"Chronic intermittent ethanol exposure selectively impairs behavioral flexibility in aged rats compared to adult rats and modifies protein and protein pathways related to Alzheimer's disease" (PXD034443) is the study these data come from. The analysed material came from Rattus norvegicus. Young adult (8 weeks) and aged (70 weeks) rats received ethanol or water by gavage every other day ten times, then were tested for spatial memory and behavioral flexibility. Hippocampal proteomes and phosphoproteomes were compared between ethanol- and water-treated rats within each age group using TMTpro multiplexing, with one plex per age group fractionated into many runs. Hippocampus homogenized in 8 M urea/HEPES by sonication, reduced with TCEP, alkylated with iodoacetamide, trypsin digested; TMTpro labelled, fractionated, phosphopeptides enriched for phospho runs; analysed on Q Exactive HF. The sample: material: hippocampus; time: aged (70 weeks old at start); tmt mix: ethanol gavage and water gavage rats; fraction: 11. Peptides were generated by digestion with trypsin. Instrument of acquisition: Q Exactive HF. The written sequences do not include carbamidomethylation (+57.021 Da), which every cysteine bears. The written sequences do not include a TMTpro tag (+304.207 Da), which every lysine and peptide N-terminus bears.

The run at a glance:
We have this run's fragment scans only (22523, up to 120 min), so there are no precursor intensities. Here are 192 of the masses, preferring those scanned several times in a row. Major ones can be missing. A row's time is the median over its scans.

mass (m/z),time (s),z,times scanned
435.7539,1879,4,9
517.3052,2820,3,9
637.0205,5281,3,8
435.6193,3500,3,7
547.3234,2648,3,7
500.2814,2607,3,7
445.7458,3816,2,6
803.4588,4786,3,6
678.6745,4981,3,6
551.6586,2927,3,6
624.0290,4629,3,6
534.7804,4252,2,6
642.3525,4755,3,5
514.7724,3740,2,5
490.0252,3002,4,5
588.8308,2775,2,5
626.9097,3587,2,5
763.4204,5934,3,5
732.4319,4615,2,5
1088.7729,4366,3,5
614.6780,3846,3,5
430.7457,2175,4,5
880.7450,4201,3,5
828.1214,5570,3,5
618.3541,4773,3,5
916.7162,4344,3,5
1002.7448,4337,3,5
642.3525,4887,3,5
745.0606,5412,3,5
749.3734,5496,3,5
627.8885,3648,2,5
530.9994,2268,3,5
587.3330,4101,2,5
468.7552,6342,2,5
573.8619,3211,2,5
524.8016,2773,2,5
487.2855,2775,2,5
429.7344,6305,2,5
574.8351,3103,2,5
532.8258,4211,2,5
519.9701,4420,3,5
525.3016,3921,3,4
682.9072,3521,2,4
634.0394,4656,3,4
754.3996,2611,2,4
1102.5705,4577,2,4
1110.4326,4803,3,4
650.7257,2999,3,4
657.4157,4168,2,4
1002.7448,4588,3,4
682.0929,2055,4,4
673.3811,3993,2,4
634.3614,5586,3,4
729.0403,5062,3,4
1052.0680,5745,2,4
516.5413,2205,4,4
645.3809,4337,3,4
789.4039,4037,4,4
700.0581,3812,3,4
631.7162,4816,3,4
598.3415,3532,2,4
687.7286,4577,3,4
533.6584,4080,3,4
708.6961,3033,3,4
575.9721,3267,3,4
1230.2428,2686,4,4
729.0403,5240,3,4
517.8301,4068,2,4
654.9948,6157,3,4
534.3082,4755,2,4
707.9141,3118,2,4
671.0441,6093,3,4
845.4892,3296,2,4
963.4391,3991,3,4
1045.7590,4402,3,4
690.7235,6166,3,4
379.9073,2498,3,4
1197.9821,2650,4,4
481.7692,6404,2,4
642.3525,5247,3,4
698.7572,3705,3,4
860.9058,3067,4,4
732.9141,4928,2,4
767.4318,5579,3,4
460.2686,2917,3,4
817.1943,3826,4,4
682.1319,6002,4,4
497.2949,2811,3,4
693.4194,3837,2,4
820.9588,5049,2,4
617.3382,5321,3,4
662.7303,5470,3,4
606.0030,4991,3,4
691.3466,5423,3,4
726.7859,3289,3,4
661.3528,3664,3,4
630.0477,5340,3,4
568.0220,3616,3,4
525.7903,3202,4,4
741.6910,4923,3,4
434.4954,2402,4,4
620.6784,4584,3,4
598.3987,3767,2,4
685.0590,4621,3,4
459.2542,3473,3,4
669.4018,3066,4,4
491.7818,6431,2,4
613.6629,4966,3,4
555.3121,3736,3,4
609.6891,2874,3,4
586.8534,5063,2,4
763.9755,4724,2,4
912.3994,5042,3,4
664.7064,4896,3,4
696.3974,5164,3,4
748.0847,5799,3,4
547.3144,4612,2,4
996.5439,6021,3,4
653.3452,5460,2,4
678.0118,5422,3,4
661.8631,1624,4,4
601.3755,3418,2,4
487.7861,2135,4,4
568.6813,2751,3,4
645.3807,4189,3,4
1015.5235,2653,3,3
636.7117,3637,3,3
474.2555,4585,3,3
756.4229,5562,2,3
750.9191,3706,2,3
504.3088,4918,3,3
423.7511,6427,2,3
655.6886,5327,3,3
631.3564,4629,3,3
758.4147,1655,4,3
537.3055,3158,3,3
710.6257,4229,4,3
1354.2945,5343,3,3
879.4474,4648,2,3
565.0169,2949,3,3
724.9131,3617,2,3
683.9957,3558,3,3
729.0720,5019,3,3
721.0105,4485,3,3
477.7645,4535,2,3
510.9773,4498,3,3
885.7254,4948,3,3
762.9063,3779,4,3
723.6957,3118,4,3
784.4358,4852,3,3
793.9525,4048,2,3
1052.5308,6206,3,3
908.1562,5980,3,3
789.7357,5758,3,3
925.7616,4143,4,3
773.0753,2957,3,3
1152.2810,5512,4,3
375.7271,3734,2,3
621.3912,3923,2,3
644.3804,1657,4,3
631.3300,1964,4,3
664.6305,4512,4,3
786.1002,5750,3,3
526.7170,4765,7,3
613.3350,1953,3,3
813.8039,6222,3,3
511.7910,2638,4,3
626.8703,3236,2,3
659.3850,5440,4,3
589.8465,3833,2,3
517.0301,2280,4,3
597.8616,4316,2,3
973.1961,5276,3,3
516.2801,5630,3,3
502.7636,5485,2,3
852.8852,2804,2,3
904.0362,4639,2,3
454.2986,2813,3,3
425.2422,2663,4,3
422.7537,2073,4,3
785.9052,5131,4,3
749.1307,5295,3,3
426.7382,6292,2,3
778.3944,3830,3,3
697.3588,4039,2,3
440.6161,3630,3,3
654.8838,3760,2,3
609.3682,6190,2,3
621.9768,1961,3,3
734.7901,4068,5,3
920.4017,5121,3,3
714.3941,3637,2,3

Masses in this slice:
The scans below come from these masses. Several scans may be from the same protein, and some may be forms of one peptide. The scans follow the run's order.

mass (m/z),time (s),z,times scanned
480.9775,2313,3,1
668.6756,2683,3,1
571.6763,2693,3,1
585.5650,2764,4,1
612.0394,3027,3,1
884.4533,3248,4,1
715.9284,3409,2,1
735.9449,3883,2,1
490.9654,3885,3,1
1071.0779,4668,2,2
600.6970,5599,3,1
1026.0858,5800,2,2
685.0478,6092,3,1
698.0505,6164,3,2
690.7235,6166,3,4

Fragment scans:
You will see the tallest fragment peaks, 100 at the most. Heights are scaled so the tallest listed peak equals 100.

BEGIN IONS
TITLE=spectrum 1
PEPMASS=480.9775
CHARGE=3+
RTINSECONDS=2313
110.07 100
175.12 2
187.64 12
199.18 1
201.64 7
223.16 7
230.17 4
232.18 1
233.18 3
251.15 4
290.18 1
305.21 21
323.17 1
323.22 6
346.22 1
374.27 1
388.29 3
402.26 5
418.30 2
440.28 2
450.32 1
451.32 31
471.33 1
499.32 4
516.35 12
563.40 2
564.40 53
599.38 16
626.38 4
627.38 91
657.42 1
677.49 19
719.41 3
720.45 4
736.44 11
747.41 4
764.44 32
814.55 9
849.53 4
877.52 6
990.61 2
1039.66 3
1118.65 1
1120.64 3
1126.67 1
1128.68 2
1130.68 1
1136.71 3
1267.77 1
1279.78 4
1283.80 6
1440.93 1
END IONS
Peak assignments: [(451.32, "y1"), (564.40, "y2"), (677.49, "y3"), (814.55, "y4"), (1039.66, "y6"), (402.26, "b1"), (499.32, "b2"), (627.38, "b3"), (764.44, "b4"), (877.52, "b5"), (990.61, "b6"), (747.41, "b4-NH3"), (374.27, "a1"), (471.33, "a2"), (599.38, "a3"), (736.44, "a4"), (849.53, "a5"), (1440.93, "precursor"), (223.16, "int HI-CO"), (251.15, "int HI"), (110.07, "imm. H"), (305.21, "whole tag")]
Call: PPQHIIK (prob. 99%)
Source protein: Neuron navigator 1 (Nav1, D4A5I4)

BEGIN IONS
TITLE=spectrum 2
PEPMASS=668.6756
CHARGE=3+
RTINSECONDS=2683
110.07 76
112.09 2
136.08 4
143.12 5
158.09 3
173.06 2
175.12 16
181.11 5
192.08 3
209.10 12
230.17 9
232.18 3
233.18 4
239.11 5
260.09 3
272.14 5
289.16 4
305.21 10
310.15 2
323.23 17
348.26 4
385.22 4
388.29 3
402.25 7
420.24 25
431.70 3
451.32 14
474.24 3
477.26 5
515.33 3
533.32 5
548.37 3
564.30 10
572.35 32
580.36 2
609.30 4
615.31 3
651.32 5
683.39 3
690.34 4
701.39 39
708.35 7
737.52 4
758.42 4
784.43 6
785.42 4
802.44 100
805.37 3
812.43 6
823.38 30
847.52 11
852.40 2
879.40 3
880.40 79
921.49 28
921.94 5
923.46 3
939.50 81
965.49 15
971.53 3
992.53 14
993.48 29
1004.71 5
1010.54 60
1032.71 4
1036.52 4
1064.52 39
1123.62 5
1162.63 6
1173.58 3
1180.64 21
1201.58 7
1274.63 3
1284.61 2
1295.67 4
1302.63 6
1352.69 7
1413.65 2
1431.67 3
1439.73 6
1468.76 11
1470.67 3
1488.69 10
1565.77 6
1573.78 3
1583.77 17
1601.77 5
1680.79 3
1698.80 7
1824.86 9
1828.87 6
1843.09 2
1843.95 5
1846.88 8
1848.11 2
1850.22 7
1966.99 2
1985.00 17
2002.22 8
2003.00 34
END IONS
Peak assignments: [(175.12, "y1"), (289.16, "y2"), (402.25, "y3"), (515.33, "y4"), (572.35, "y5"), (701.39, "y6"), (802.44, "y7"), (939.50, "y8"), (1010.54, "y9"), (1123.62, "y10"), (1180.64, "y11"), (1295.67, "y12"), (1352.69, "y13"), (1439.73, "y14"), (1583.77, "y16"), (420.24, "b1"), (477.26, "b2"), (564.30, "b3"), (651.32, "b4"), (708.35, "b5"), (823.38, "b6"), (880.40, "b7"), (993.48, "b8"), (1064.52, "b9"), (1201.58, "b10"), (1302.63, "b11"), (1431.67, "b12"), (1488.69, "b13"), (1601.77, "b14"), (158.09, "y1-NH3"), (272.14, "y2-NH3"), (385.22, "y3-NH3"), (683.39, "y6-H2O"), (784.43, "y7-H2O"), (785.42, "y7-NH3"), (921.49, "y8-H2O"), (992.53, "y9-H2O"), (1162.63, "y11-H2O"), (1565.77, "y16-H2O"), (690.34, "b5-H2O"), (805.37, "b6-H2O"), (1284.61, "b11-H2O"), (1413.65, "b12-H2O"), (1470.67, "b13-H2O"), (852.40, "a7"), (965.49, "a8"), (1036.52, "a9"), (1173.58, "a10"), (1274.63, "a11"), (1573.78, "a14"), (2003.00, "precursor"), (173.06, "int GD"), (181.11, "int AH-CO"), (209.10, "int AH"), (239.11, "int HT"), (260.09, "int SGD"), (310.15, "int AHT"), (110.07, "imm. H"), (112.09, "imm. R-NH3"), (305.21, "whole tag")]
Call: N(deam)GSSGDGIAHTEGILNR with an M+1 precursor (prob. 90%)
Source protein: Phospholipid phosphatase-related protein type 4 (Plppr4, Q7TMB7)

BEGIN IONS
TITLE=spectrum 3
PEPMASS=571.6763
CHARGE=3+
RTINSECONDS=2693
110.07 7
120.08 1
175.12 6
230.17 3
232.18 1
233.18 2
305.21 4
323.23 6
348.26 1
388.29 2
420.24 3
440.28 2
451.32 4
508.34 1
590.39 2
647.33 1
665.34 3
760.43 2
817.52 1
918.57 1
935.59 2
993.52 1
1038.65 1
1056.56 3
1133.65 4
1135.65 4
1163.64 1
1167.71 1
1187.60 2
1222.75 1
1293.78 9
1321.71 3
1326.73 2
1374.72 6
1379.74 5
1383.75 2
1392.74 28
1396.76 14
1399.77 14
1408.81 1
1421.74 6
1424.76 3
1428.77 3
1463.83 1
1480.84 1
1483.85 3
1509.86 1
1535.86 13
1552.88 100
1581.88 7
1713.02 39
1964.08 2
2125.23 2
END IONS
Peak assignments: [(175.12, "y1"), (935.59, "y5"), (1222.75, "y8"), (1293.78, "y9"), (420.24, "b1"), (665.34, "b4"), (993.52, "b7"), (590.39, "y2-NH3"), (817.52, "y4-NH3"), (918.57, "y5-NH3"), (647.33, "b4-H2O"), (1713.02, "precursor"), (305.21, "whole tag")]
Call: DASSLTNLKR (prob. 90%)
Source protein: Phospholipid phosphatase-related protein type 4 (Plppr4, Q7TMB7)

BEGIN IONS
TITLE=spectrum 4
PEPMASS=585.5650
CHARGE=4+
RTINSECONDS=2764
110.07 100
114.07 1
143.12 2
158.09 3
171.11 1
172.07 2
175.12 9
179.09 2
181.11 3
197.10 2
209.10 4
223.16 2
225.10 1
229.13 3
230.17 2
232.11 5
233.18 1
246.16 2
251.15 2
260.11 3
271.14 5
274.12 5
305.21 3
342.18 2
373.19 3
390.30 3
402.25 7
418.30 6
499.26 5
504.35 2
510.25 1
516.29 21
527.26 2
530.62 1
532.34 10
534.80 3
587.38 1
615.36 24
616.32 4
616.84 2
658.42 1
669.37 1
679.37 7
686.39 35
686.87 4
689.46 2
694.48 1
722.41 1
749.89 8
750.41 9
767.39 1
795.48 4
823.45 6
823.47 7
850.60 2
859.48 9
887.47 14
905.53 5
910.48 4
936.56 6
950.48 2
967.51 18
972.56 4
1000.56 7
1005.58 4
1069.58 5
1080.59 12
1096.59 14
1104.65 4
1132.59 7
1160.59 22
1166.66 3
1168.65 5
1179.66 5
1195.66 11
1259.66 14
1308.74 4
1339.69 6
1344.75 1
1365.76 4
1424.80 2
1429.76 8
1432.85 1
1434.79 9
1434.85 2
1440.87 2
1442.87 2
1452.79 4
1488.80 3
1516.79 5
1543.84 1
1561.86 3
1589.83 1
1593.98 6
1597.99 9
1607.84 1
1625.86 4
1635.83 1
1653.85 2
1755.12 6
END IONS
Peak assignments: [(175.12, "y1"), (246.16, "y2"), (402.25, "y4"), (516.29, "y5"), (615.36, "y6"), (686.39, "y7"), (823.45, "y8"), (910.48, "y9"), (967.51, "y10"), (1080.59, "y11"), (1179.66, "y12"), (1339.69, "y13"), (1589.83, "y15"), (530.62, "y15³⁺"), (418.30, "b1"), (532.34, "b2"), (679.37, "b3"), (750.41, "b4"), (887.47, "b5"), (1000.56, "b6"), (1160.59, "b7"), (1259.66, "b8"), (686.87, "b9²⁺"), (1429.76, "b10"), (1516.79, "b11"), (1653.85, "b12"), (158.09, "y1-NH3"), (229.13, "y2-NH3"), (499.26, "y5-NH3"), (669.37, "y7-NH3"), (950.48, "y10-NH3"), (823.47, "b5-CH4SO"), (936.56, "b6-CH4SO"), (1096.59, "b7-CH4SO"), (1195.66, "b8-CH4SO"), (1308.74, "b9-CH4SO"), (1365.76, "b10-CH4SO"), (1452.79, "b11-CH4SO"), (749.89, "b11-H2O²⁺"), (1635.83, "b12-H2O"), (390.30, "a1"), (504.35, "a2"), (722.41, "a4"), (859.48, "a5"), (972.56, "a6"), (1132.59, "a7"), (1488.80, "a11"), (1625.86, "a12"), (143.12, "int IG-CO"), (171.11, "int IG"), (172.07, "int NG"), (181.11, "int AH-CO"), (197.10, "int SH-CO"), (209.10, "int AH"), (223.16, "int HL-CO"), (225.10, "int SH"), (232.11, "int CV-CO"), (251.15, "int HL"), (260.11, "int CV"), (271.14, "int VNG"), (274.12, "int LC"), (342.18, "int AVNG"), (373.19, "int LCV"), (510.25, "int HLCV"), (110.07, "imm. H"), (305.21, "whole tag")]
Call: INM(ox)AHLCVIGSHAVNGVAR (prob. 99%)
Source protein: Glycogen phosphorylase, brain form (Pygb, P53534)

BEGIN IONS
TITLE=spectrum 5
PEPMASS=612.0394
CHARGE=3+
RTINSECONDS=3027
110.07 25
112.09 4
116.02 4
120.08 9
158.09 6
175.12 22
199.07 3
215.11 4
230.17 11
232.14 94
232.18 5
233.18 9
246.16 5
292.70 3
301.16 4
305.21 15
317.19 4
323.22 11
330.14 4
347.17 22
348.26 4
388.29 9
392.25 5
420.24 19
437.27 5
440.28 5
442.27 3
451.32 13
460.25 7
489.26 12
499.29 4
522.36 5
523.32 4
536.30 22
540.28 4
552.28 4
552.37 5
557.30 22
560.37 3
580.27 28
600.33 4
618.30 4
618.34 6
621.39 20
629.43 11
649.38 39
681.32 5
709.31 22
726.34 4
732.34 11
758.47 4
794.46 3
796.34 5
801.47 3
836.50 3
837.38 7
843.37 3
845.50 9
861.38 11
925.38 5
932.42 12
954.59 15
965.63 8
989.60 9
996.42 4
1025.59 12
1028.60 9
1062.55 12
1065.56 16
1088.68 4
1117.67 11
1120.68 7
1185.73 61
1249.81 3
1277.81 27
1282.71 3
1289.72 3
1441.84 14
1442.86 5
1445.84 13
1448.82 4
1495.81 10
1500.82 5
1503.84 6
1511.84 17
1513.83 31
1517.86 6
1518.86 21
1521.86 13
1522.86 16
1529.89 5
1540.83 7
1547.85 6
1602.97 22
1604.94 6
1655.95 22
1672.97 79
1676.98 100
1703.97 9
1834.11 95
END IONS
Peak assignments: [(175.12, "y1"), (232.14, "y2"), (347.17, "y3"), (460.25, "y4"), (557.30, "y5"), (989.60, "y6"), (1088.68, "y7"), (1185.73, "y8"), (1442.86, "y11"), (392.25, "b1"), (536.30, "b3"), (649.38, "b4"), (845.50, "b6"), (1277.81, "b7"), (1602.97, "b10"), (158.09, "y1-NH3"), (215.11, "y2-NH3"), (330.14, "y3-NH3"), (540.28, "y5-NH3"), (621.39, "a4"), (1249.81, "a7"), (1834.11, "precursor"), (629.43, "int PVK"), (758.47, "int KPLN(deam)"), (954.59, "int PVKPLN(deam)"), (112.09, "imm. R-NH3"), (305.21, "whole tag")]
Call: SSGIPVKPLN(deam)GR (prob. 99%)
Source protein: Neuron navigator 1 (Nav1, D4A5I4)

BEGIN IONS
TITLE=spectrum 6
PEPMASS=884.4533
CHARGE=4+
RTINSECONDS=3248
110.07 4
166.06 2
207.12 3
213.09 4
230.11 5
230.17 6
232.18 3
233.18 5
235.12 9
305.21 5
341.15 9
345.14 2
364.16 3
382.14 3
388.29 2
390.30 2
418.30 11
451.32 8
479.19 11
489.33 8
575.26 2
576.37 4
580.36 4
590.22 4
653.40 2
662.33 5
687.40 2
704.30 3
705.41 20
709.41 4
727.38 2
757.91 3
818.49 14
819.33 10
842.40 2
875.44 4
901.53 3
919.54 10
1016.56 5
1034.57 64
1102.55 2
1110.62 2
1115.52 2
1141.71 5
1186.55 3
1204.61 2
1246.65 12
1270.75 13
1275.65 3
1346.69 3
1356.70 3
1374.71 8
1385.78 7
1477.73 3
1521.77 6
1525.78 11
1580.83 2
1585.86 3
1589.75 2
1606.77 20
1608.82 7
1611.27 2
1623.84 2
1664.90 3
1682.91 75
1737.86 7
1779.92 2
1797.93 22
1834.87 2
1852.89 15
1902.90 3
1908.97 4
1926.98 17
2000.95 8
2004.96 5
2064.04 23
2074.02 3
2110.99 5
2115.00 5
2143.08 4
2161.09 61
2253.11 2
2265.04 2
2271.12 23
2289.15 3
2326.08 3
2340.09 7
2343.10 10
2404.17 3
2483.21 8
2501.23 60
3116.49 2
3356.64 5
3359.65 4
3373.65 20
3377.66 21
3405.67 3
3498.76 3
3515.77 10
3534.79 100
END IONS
Peak assignments: [(451.32, "y1"), (580.36, "y2"), (709.41, "y3"), (1141.71, "y4"), (1270.75, "y5"), (1385.78, "y6"), (757.91, "y7²⁺"), (1585.86, "y8"), (1682.91, "y9"), (1797.93, "y10"), (1926.98, "y11"), (2064.04, "y12"), (2161.09, "y13"), (2289.15, "y14"), (2404.17, "y15"), (2501.23, "y16"), (418.30, "b1"), (489.33, "b2"), (576.37, "b3"), (705.41, "b4"), (818.49, "b5"), (919.54, "b6"), (1034.57, "b7"), (1246.65, "b9"), (1374.71, "b10"), (1608.82, "b12"), (1737.86, "b13"), (1852.89, "b14"), (2265.04, "b18"), (1664.90, "y9-H2O"), (1779.92, "y10-H2O"), (1908.97, "y11-H2O"), (2143.08, "y13-H2O"), (2271.12, "y14-H2O"), (2483.21, "y16-H2O"), (687.40, "b4-H2O"), (901.53, "b6-H2O"), (1016.56, "b7-H2O"), (1356.70, "b10-H2O"), (1834.87, "b14-H2O"), (390.30, "a1"), (1580.83, "a12"), (3534.79, "precursor"), (207.12, "int PH-CO"), (213.09, "int DP"), (235.12, "int PH"), (341.15, "int PDQ"), (364.16, "int PHE"), (382.14, "int HED"), (479.19, "int PHED"), (575.26, "int PDQPH"), (704.30, "int PDQPHE"), (110.07, "imm. H"), (305.21, "whole tag")]
Call: LASELTDPDQPHEDPAEDEKEEK (prob. 99%)
Source protein: Sodium-dependent phosphate transporter 2 (Slc20a2, Q63488)

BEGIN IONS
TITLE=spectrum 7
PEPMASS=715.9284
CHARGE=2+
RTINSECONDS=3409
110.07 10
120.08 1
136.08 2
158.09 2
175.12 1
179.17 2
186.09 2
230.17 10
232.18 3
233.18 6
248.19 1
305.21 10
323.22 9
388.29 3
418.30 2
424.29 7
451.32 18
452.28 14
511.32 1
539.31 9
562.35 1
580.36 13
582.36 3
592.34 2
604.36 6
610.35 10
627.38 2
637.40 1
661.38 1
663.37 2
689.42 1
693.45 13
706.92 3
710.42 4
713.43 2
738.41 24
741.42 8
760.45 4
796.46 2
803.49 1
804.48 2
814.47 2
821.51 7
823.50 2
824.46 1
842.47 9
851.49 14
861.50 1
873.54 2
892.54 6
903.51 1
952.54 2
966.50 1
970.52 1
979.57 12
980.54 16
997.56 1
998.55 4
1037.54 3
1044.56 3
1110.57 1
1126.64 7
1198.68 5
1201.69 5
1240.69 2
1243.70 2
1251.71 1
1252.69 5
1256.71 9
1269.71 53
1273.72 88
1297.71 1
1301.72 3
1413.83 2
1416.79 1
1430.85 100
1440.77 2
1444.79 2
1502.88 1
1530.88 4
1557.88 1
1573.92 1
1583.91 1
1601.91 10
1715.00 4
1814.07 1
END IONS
Peak assignments: [(451.32, "y1"), (580.36, "y2"), (693.45, "y3"), (821.51, "y4"), (892.54, "y5"), (979.57, "y6"), (452.28, "b1"), (539.31, "b2"), (610.35, "b3"), (738.41, "b4"), (851.49, "b5"), (980.54, "b6"), (562.35, "y2-H2O"), (803.49, "y4-H2O"), (804.48, "y4-NH3"), (592.34, "b3-H2O"), (424.29, "a1"), (511.32, "a2"), (582.36, "a3"), (710.42, "a4"), (823.50, "a5"), (952.54, "a6"), (706.92, "precursor-H2O²⁺"), (1430.85, "precursor"), (120.08, "imm. F"), (305.21, "whole tag")]
Call: FSAQLEK (prob. 99%)
Source protein: Glycogen phosphorylase, brain form (Pygb, P53534)

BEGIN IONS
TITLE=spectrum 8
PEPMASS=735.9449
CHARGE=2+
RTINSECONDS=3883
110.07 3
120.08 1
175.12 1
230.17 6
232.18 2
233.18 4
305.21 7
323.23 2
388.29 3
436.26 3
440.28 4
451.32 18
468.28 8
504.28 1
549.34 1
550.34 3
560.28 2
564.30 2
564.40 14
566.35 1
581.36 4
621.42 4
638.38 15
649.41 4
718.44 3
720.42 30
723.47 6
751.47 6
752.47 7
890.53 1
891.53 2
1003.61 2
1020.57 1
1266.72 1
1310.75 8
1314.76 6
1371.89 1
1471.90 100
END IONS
Peak assignments: [(451.32, "y1"), (566.35, "y2"), (720.42, "y4"), (890.53, "y6"), (1003.61, "y7"), (468.28, "b1"), (581.36, "b2"), (638.38, "b3"), (751.47, "b4"), (1020.57, "b7"), (440.28, "a1"), (723.47, "a4"), (305.21, "whole tag")]
Call: YLGIPGDK (prob. 99%)
Source protein: Thioredoxin reductase 1, cytoplasmic (Txnrd1, O89049)

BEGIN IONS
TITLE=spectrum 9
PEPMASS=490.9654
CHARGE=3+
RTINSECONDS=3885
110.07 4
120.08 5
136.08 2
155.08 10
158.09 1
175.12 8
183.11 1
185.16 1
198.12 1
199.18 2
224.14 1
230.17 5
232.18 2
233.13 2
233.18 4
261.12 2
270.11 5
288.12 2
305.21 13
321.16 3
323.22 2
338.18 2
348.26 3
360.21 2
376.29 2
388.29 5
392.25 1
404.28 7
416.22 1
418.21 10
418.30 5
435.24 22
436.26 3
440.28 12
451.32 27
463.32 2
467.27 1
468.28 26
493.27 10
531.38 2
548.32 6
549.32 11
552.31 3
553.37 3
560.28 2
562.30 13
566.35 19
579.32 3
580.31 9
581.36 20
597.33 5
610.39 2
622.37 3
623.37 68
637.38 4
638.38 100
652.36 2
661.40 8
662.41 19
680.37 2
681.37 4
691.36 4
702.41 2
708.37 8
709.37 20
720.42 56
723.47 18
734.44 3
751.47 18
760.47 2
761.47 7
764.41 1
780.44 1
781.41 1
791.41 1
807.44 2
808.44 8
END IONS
The same neutral mass as scan 8, in a different charge state and at about the same time. The peaks in common include scan 8's b1, b2, b3, b4, y1, y2 and y4.
Peak assignments: [(451.32, "y1"), (566.35, "y2"), (623.37, "y3"), (720.42, "y4"), (468.28, "b1"), (581.36, "b2"), (638.38, "b3"), (751.47, "b4"), (549.32, "y2-NH3"), (702.41, "y4-H2O"), (440.28, "a1"), (553.37, "a2"), (610.39, "a3"), (723.47, "a4"), (155.08, "int PG"), (270.11, "int PGD"), (136.08, "imm. Y"), (305.21, "whole tag")]
Call: YLGIPGDK (prob. 99%)
Source protein: Thioredoxin reductase 1, cytoplasmic (Txnrd1, O89049)

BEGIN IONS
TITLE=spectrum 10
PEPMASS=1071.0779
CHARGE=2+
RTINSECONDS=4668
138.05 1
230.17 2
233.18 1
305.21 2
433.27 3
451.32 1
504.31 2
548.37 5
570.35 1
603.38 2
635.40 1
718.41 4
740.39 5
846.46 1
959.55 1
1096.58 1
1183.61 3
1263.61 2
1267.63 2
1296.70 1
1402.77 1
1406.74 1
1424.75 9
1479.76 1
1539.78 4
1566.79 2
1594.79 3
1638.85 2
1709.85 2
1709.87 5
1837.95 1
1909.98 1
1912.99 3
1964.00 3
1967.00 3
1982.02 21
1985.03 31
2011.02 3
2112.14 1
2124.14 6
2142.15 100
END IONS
Peak assignments: none
Call: no peptide assigned

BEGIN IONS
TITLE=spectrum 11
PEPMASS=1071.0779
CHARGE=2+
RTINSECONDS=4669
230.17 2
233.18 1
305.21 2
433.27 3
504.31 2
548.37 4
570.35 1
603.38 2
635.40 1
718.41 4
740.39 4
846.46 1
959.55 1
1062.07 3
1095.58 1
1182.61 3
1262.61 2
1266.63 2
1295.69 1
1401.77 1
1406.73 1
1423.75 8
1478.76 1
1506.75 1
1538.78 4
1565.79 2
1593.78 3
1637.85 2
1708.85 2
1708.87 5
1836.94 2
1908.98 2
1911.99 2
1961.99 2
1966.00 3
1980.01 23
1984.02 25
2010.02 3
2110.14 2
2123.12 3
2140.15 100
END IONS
Peak assignments: none
Call: not identified

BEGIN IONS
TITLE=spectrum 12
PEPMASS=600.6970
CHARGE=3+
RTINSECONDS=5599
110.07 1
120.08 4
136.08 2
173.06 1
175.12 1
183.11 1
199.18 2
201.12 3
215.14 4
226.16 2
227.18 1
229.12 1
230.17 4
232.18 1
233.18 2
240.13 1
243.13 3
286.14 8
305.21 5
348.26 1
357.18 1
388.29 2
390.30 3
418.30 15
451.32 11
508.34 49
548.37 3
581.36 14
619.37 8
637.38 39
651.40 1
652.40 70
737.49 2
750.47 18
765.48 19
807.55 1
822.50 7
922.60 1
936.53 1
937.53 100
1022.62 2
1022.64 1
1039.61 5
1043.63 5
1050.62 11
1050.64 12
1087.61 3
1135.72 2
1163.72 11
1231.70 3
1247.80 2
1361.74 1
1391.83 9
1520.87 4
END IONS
Peak assignments: [(451.32, "y1"), (226.16, "y1²⁺"), (508.34, "y2"), (637.38, "y3"), (750.47, "y4"), (418.30, "b1"), (581.36, "b2"), (652.40, "b3"), (765.48, "b4"), (822.50, "b5"), (937.53, "b6"), (1050.62, "b7"), (619.37, "y3-H2O"), (390.30, "a1"), (737.49, "a4"), (1022.62, "a7"), (173.06, "int GD"), (199.18, "int IL-CO"), (201.12, "int DI-CO"), (215.14, "int LE-CO"), (227.18, "int IL"), (229.12, "int DI"), (243.13, "int LE"), (286.14, "int IGD"), (357.18, "int AIGD"), (136.08, "imm. Y"), (305.21, "whole tag")]
Call: IYAIGDILEGK (prob. 99%)
Source protein: Thioredoxin reductase 1, cytoplasmic (Txnrd1, O89049)

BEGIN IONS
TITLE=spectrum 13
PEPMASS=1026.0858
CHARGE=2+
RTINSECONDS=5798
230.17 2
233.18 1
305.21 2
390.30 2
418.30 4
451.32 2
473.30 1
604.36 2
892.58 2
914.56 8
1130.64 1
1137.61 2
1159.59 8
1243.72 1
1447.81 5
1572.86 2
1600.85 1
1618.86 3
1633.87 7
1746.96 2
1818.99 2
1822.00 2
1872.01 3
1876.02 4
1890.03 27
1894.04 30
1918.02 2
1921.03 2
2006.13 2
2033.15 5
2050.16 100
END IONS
Peak assignments: [(451.32, "y1"), (892.58, "y5"), (1130.64, "y7"), (1243.72, "y8"), (1447.81, "y10"), (1633.87, "y12"), (418.30, "b1"), (604.36, "b3"), (1159.59, "b8"), (1600.85, "b12"), (390.30, "a1"), (1572.86, "a12"), (305.21, "whole tag")]
Call: IGEGFLTDLSQLK + a sodium ion in place of a proton (+21.982 Da) (site open) (prob. 40%); else something else (prob. 60%)
Source protein: Glycogen phosphorylase, brain form (Pygb, P53534), if the peptide is right

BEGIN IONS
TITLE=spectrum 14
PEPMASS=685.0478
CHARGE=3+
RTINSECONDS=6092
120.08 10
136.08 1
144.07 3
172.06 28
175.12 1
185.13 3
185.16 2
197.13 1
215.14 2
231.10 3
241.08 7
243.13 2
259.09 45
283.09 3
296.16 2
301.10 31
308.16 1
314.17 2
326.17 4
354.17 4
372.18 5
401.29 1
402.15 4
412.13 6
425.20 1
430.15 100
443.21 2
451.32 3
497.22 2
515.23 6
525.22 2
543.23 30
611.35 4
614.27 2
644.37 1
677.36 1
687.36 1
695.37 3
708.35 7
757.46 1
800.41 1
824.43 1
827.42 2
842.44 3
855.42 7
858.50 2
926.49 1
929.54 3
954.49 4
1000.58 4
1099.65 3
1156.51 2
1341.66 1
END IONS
Peak assignments: [(175.12, "y1"), (401.29, "y3"), (644.37, "y5"), (757.46, "y6"), (858.50, "y7"), (929.54, "y8"), (1000.58, "y9"), (1099.65, "y10"), (708.35, "b3"), (855.42, "b4"), (954.49, "b5"), (827.42, "a4"), (926.49, "a5"), (120.08, "imm. F"), (136.08, "imm. Y")]
Call: Q(-nh3)EYFVVAATLQDIIR (prob. 40%); else something else (prob. 60%)
Source protein: Glycogen phosphorylase, brain form (Pygb, P53534) (or a close relative), if the peptide is right

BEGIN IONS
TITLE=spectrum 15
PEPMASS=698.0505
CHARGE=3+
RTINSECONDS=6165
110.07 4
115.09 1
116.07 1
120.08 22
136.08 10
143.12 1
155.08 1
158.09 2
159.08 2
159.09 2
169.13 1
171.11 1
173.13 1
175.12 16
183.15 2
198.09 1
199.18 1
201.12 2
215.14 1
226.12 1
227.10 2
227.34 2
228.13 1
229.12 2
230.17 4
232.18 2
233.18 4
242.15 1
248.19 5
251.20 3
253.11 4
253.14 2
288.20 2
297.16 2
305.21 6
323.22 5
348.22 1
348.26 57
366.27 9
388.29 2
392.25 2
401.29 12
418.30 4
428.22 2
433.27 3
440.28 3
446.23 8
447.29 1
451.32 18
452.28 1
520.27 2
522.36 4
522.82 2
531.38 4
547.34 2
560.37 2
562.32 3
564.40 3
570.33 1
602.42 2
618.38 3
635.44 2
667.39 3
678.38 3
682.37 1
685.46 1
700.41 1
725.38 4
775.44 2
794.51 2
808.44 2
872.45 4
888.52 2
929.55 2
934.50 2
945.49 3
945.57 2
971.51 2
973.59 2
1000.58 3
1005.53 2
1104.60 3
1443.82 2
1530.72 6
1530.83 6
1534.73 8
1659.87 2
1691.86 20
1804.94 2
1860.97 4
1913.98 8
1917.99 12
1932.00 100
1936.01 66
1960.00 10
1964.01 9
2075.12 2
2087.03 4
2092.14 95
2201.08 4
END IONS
Peak assignments: none
Call: none found

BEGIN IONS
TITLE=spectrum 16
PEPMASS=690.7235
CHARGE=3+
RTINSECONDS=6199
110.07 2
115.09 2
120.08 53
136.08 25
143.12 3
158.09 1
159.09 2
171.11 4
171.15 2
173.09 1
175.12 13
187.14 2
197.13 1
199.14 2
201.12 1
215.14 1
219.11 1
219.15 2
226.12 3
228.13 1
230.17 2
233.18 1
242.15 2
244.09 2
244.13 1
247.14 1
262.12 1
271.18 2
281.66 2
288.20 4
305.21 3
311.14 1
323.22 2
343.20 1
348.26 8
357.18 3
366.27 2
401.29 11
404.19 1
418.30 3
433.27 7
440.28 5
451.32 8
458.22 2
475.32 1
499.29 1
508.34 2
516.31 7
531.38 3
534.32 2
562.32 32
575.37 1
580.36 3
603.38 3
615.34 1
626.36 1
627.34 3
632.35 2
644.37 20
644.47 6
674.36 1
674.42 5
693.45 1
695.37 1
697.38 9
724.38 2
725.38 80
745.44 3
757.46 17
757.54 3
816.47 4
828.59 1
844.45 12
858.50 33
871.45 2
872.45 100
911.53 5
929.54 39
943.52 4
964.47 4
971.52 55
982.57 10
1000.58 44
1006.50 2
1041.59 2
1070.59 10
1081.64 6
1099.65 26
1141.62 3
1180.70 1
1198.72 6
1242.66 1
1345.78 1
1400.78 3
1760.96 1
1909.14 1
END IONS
Peak assignments: [(175.12, "y1"), (288.20, "y2"), (401.29, "y3"), (516.31, "y4"), (644.37, "y5"), (757.46, "y6"), (858.50, "y7"), (929.54, "y8"), (1000.58, "y9"), (1099.65, "y10"), (1198.72, "y11"), (1345.78, "y12"), (433.27, "b1"), (562.32, "b2"), (725.38, "b3"), (872.45, "b4"), (971.52, "b5"), (1070.59, "b6"), (1141.62, "b7"), (158.09, "y1-NH3"), (271.18, "y2-NH3"), (499.29, "y4-NH3"), (626.36, "y5-H2O"), (627.34, "y5-NH3"), (911.53, "y8-H2O"), (982.57, "y9-H2O"), (1081.64, "y10-H2O"), (1180.70, "y11-H2O"), (534.32, "a2"), (697.38, "a3"), (844.45, "a4"), (943.52, "a5"), (143.12, "int VA-CO"), (171.11, "int VA"), (171.15, "int VV-CO"), (173.09, "int AT"), (187.14, "int TL-CO"), (197.13, "int TL-H2O"), (199.14, "int VV"), (215.14, "int TL"), (219.15, "int FV-CO"), (226.12, "int AAT-H2O"), (242.15, "int LQ"), (244.09, "int QD"), (244.13, "int AAT"), (247.14, "int FV"), (311.14, "int YF"), (343.20, "int TLQ"), (357.18, "int LQD"), (458.22, "int TLQD"), (120.08, "imm. F"), (136.08, "imm. Y"), (305.21, "whole tag")]
Call: QEYFVVAATLQDIIR (prob. 99%)
Source protein: Glycogen phosphorylase, brain form (Pygb, P53534) (or a close relative)

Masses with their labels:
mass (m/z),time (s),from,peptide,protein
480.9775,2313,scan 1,PPQHIIK,Nav1
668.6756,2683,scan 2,N(deam)GSSGDGIAHTEGILNR with an M+1 precursor,Plppr4
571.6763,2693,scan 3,DASSLTNLKR,Plppr4
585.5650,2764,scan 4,INM(ox)AHLCVIGSHAVNGVAR,Pygb
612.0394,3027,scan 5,SSGIPVKPLN(deam)GR,Nav1
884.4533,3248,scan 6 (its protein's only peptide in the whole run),LASELTDPDQPHEDPAEDEKEEK,Slc20a2 (rests on one peptide)
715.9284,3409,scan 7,FSAQLEK,Pygb
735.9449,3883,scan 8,YLGIPGDK,Txnrd1
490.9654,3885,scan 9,YLGIPGDK,Txnrd1
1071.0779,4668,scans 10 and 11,not assigned,-
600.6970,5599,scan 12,IYAIGDILEGK,Txnrd1
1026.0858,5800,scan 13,"IGEGFLTDLSQLK plus a sodium ion in place of a proton (+21.982 Da), site not determined (only a guess)","Pygb, if the peptide is right"
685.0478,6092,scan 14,Q(-nh3)EYFVVAATLQDIIR (only a guess),"Pygb (or a close relative), if the peptide is right"
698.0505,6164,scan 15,not assigned,-
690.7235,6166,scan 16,QEYFVVAATLQDIIR,Pygb (or a close relative)

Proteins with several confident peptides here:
- Scans 1 and 5: 2 peptides of Neuron navigator 1 (Nav1, D4A5I4). These scans cover residues 914-925 and 1703-1709 of its 2152 residues.
- Scans 2 and 3: 2 peptides of Phospholipid phosphatase-related protein type 4 (Plppr4, Q7TMB7). These scans cover residues 363-379 and 383-392 of its 766 residues.
- Scans 4, 7 and 16: 3 peptides of Glycogen phosphorylase, brain form (Pygb, P53534). These scans cover residues 296-310, 440-458 and 546-552 of its 838 residues. 1 of the peptides could also come from a close relative. Scans 13 and 14 may belong here too.
- Scans 8, 9 and 12: 2 peptides of Thioredoxin reductase 1, cytoplasmic (Txnrd1, O89049). These scans cover residues 167-174 and 329-339 of its 499 residues.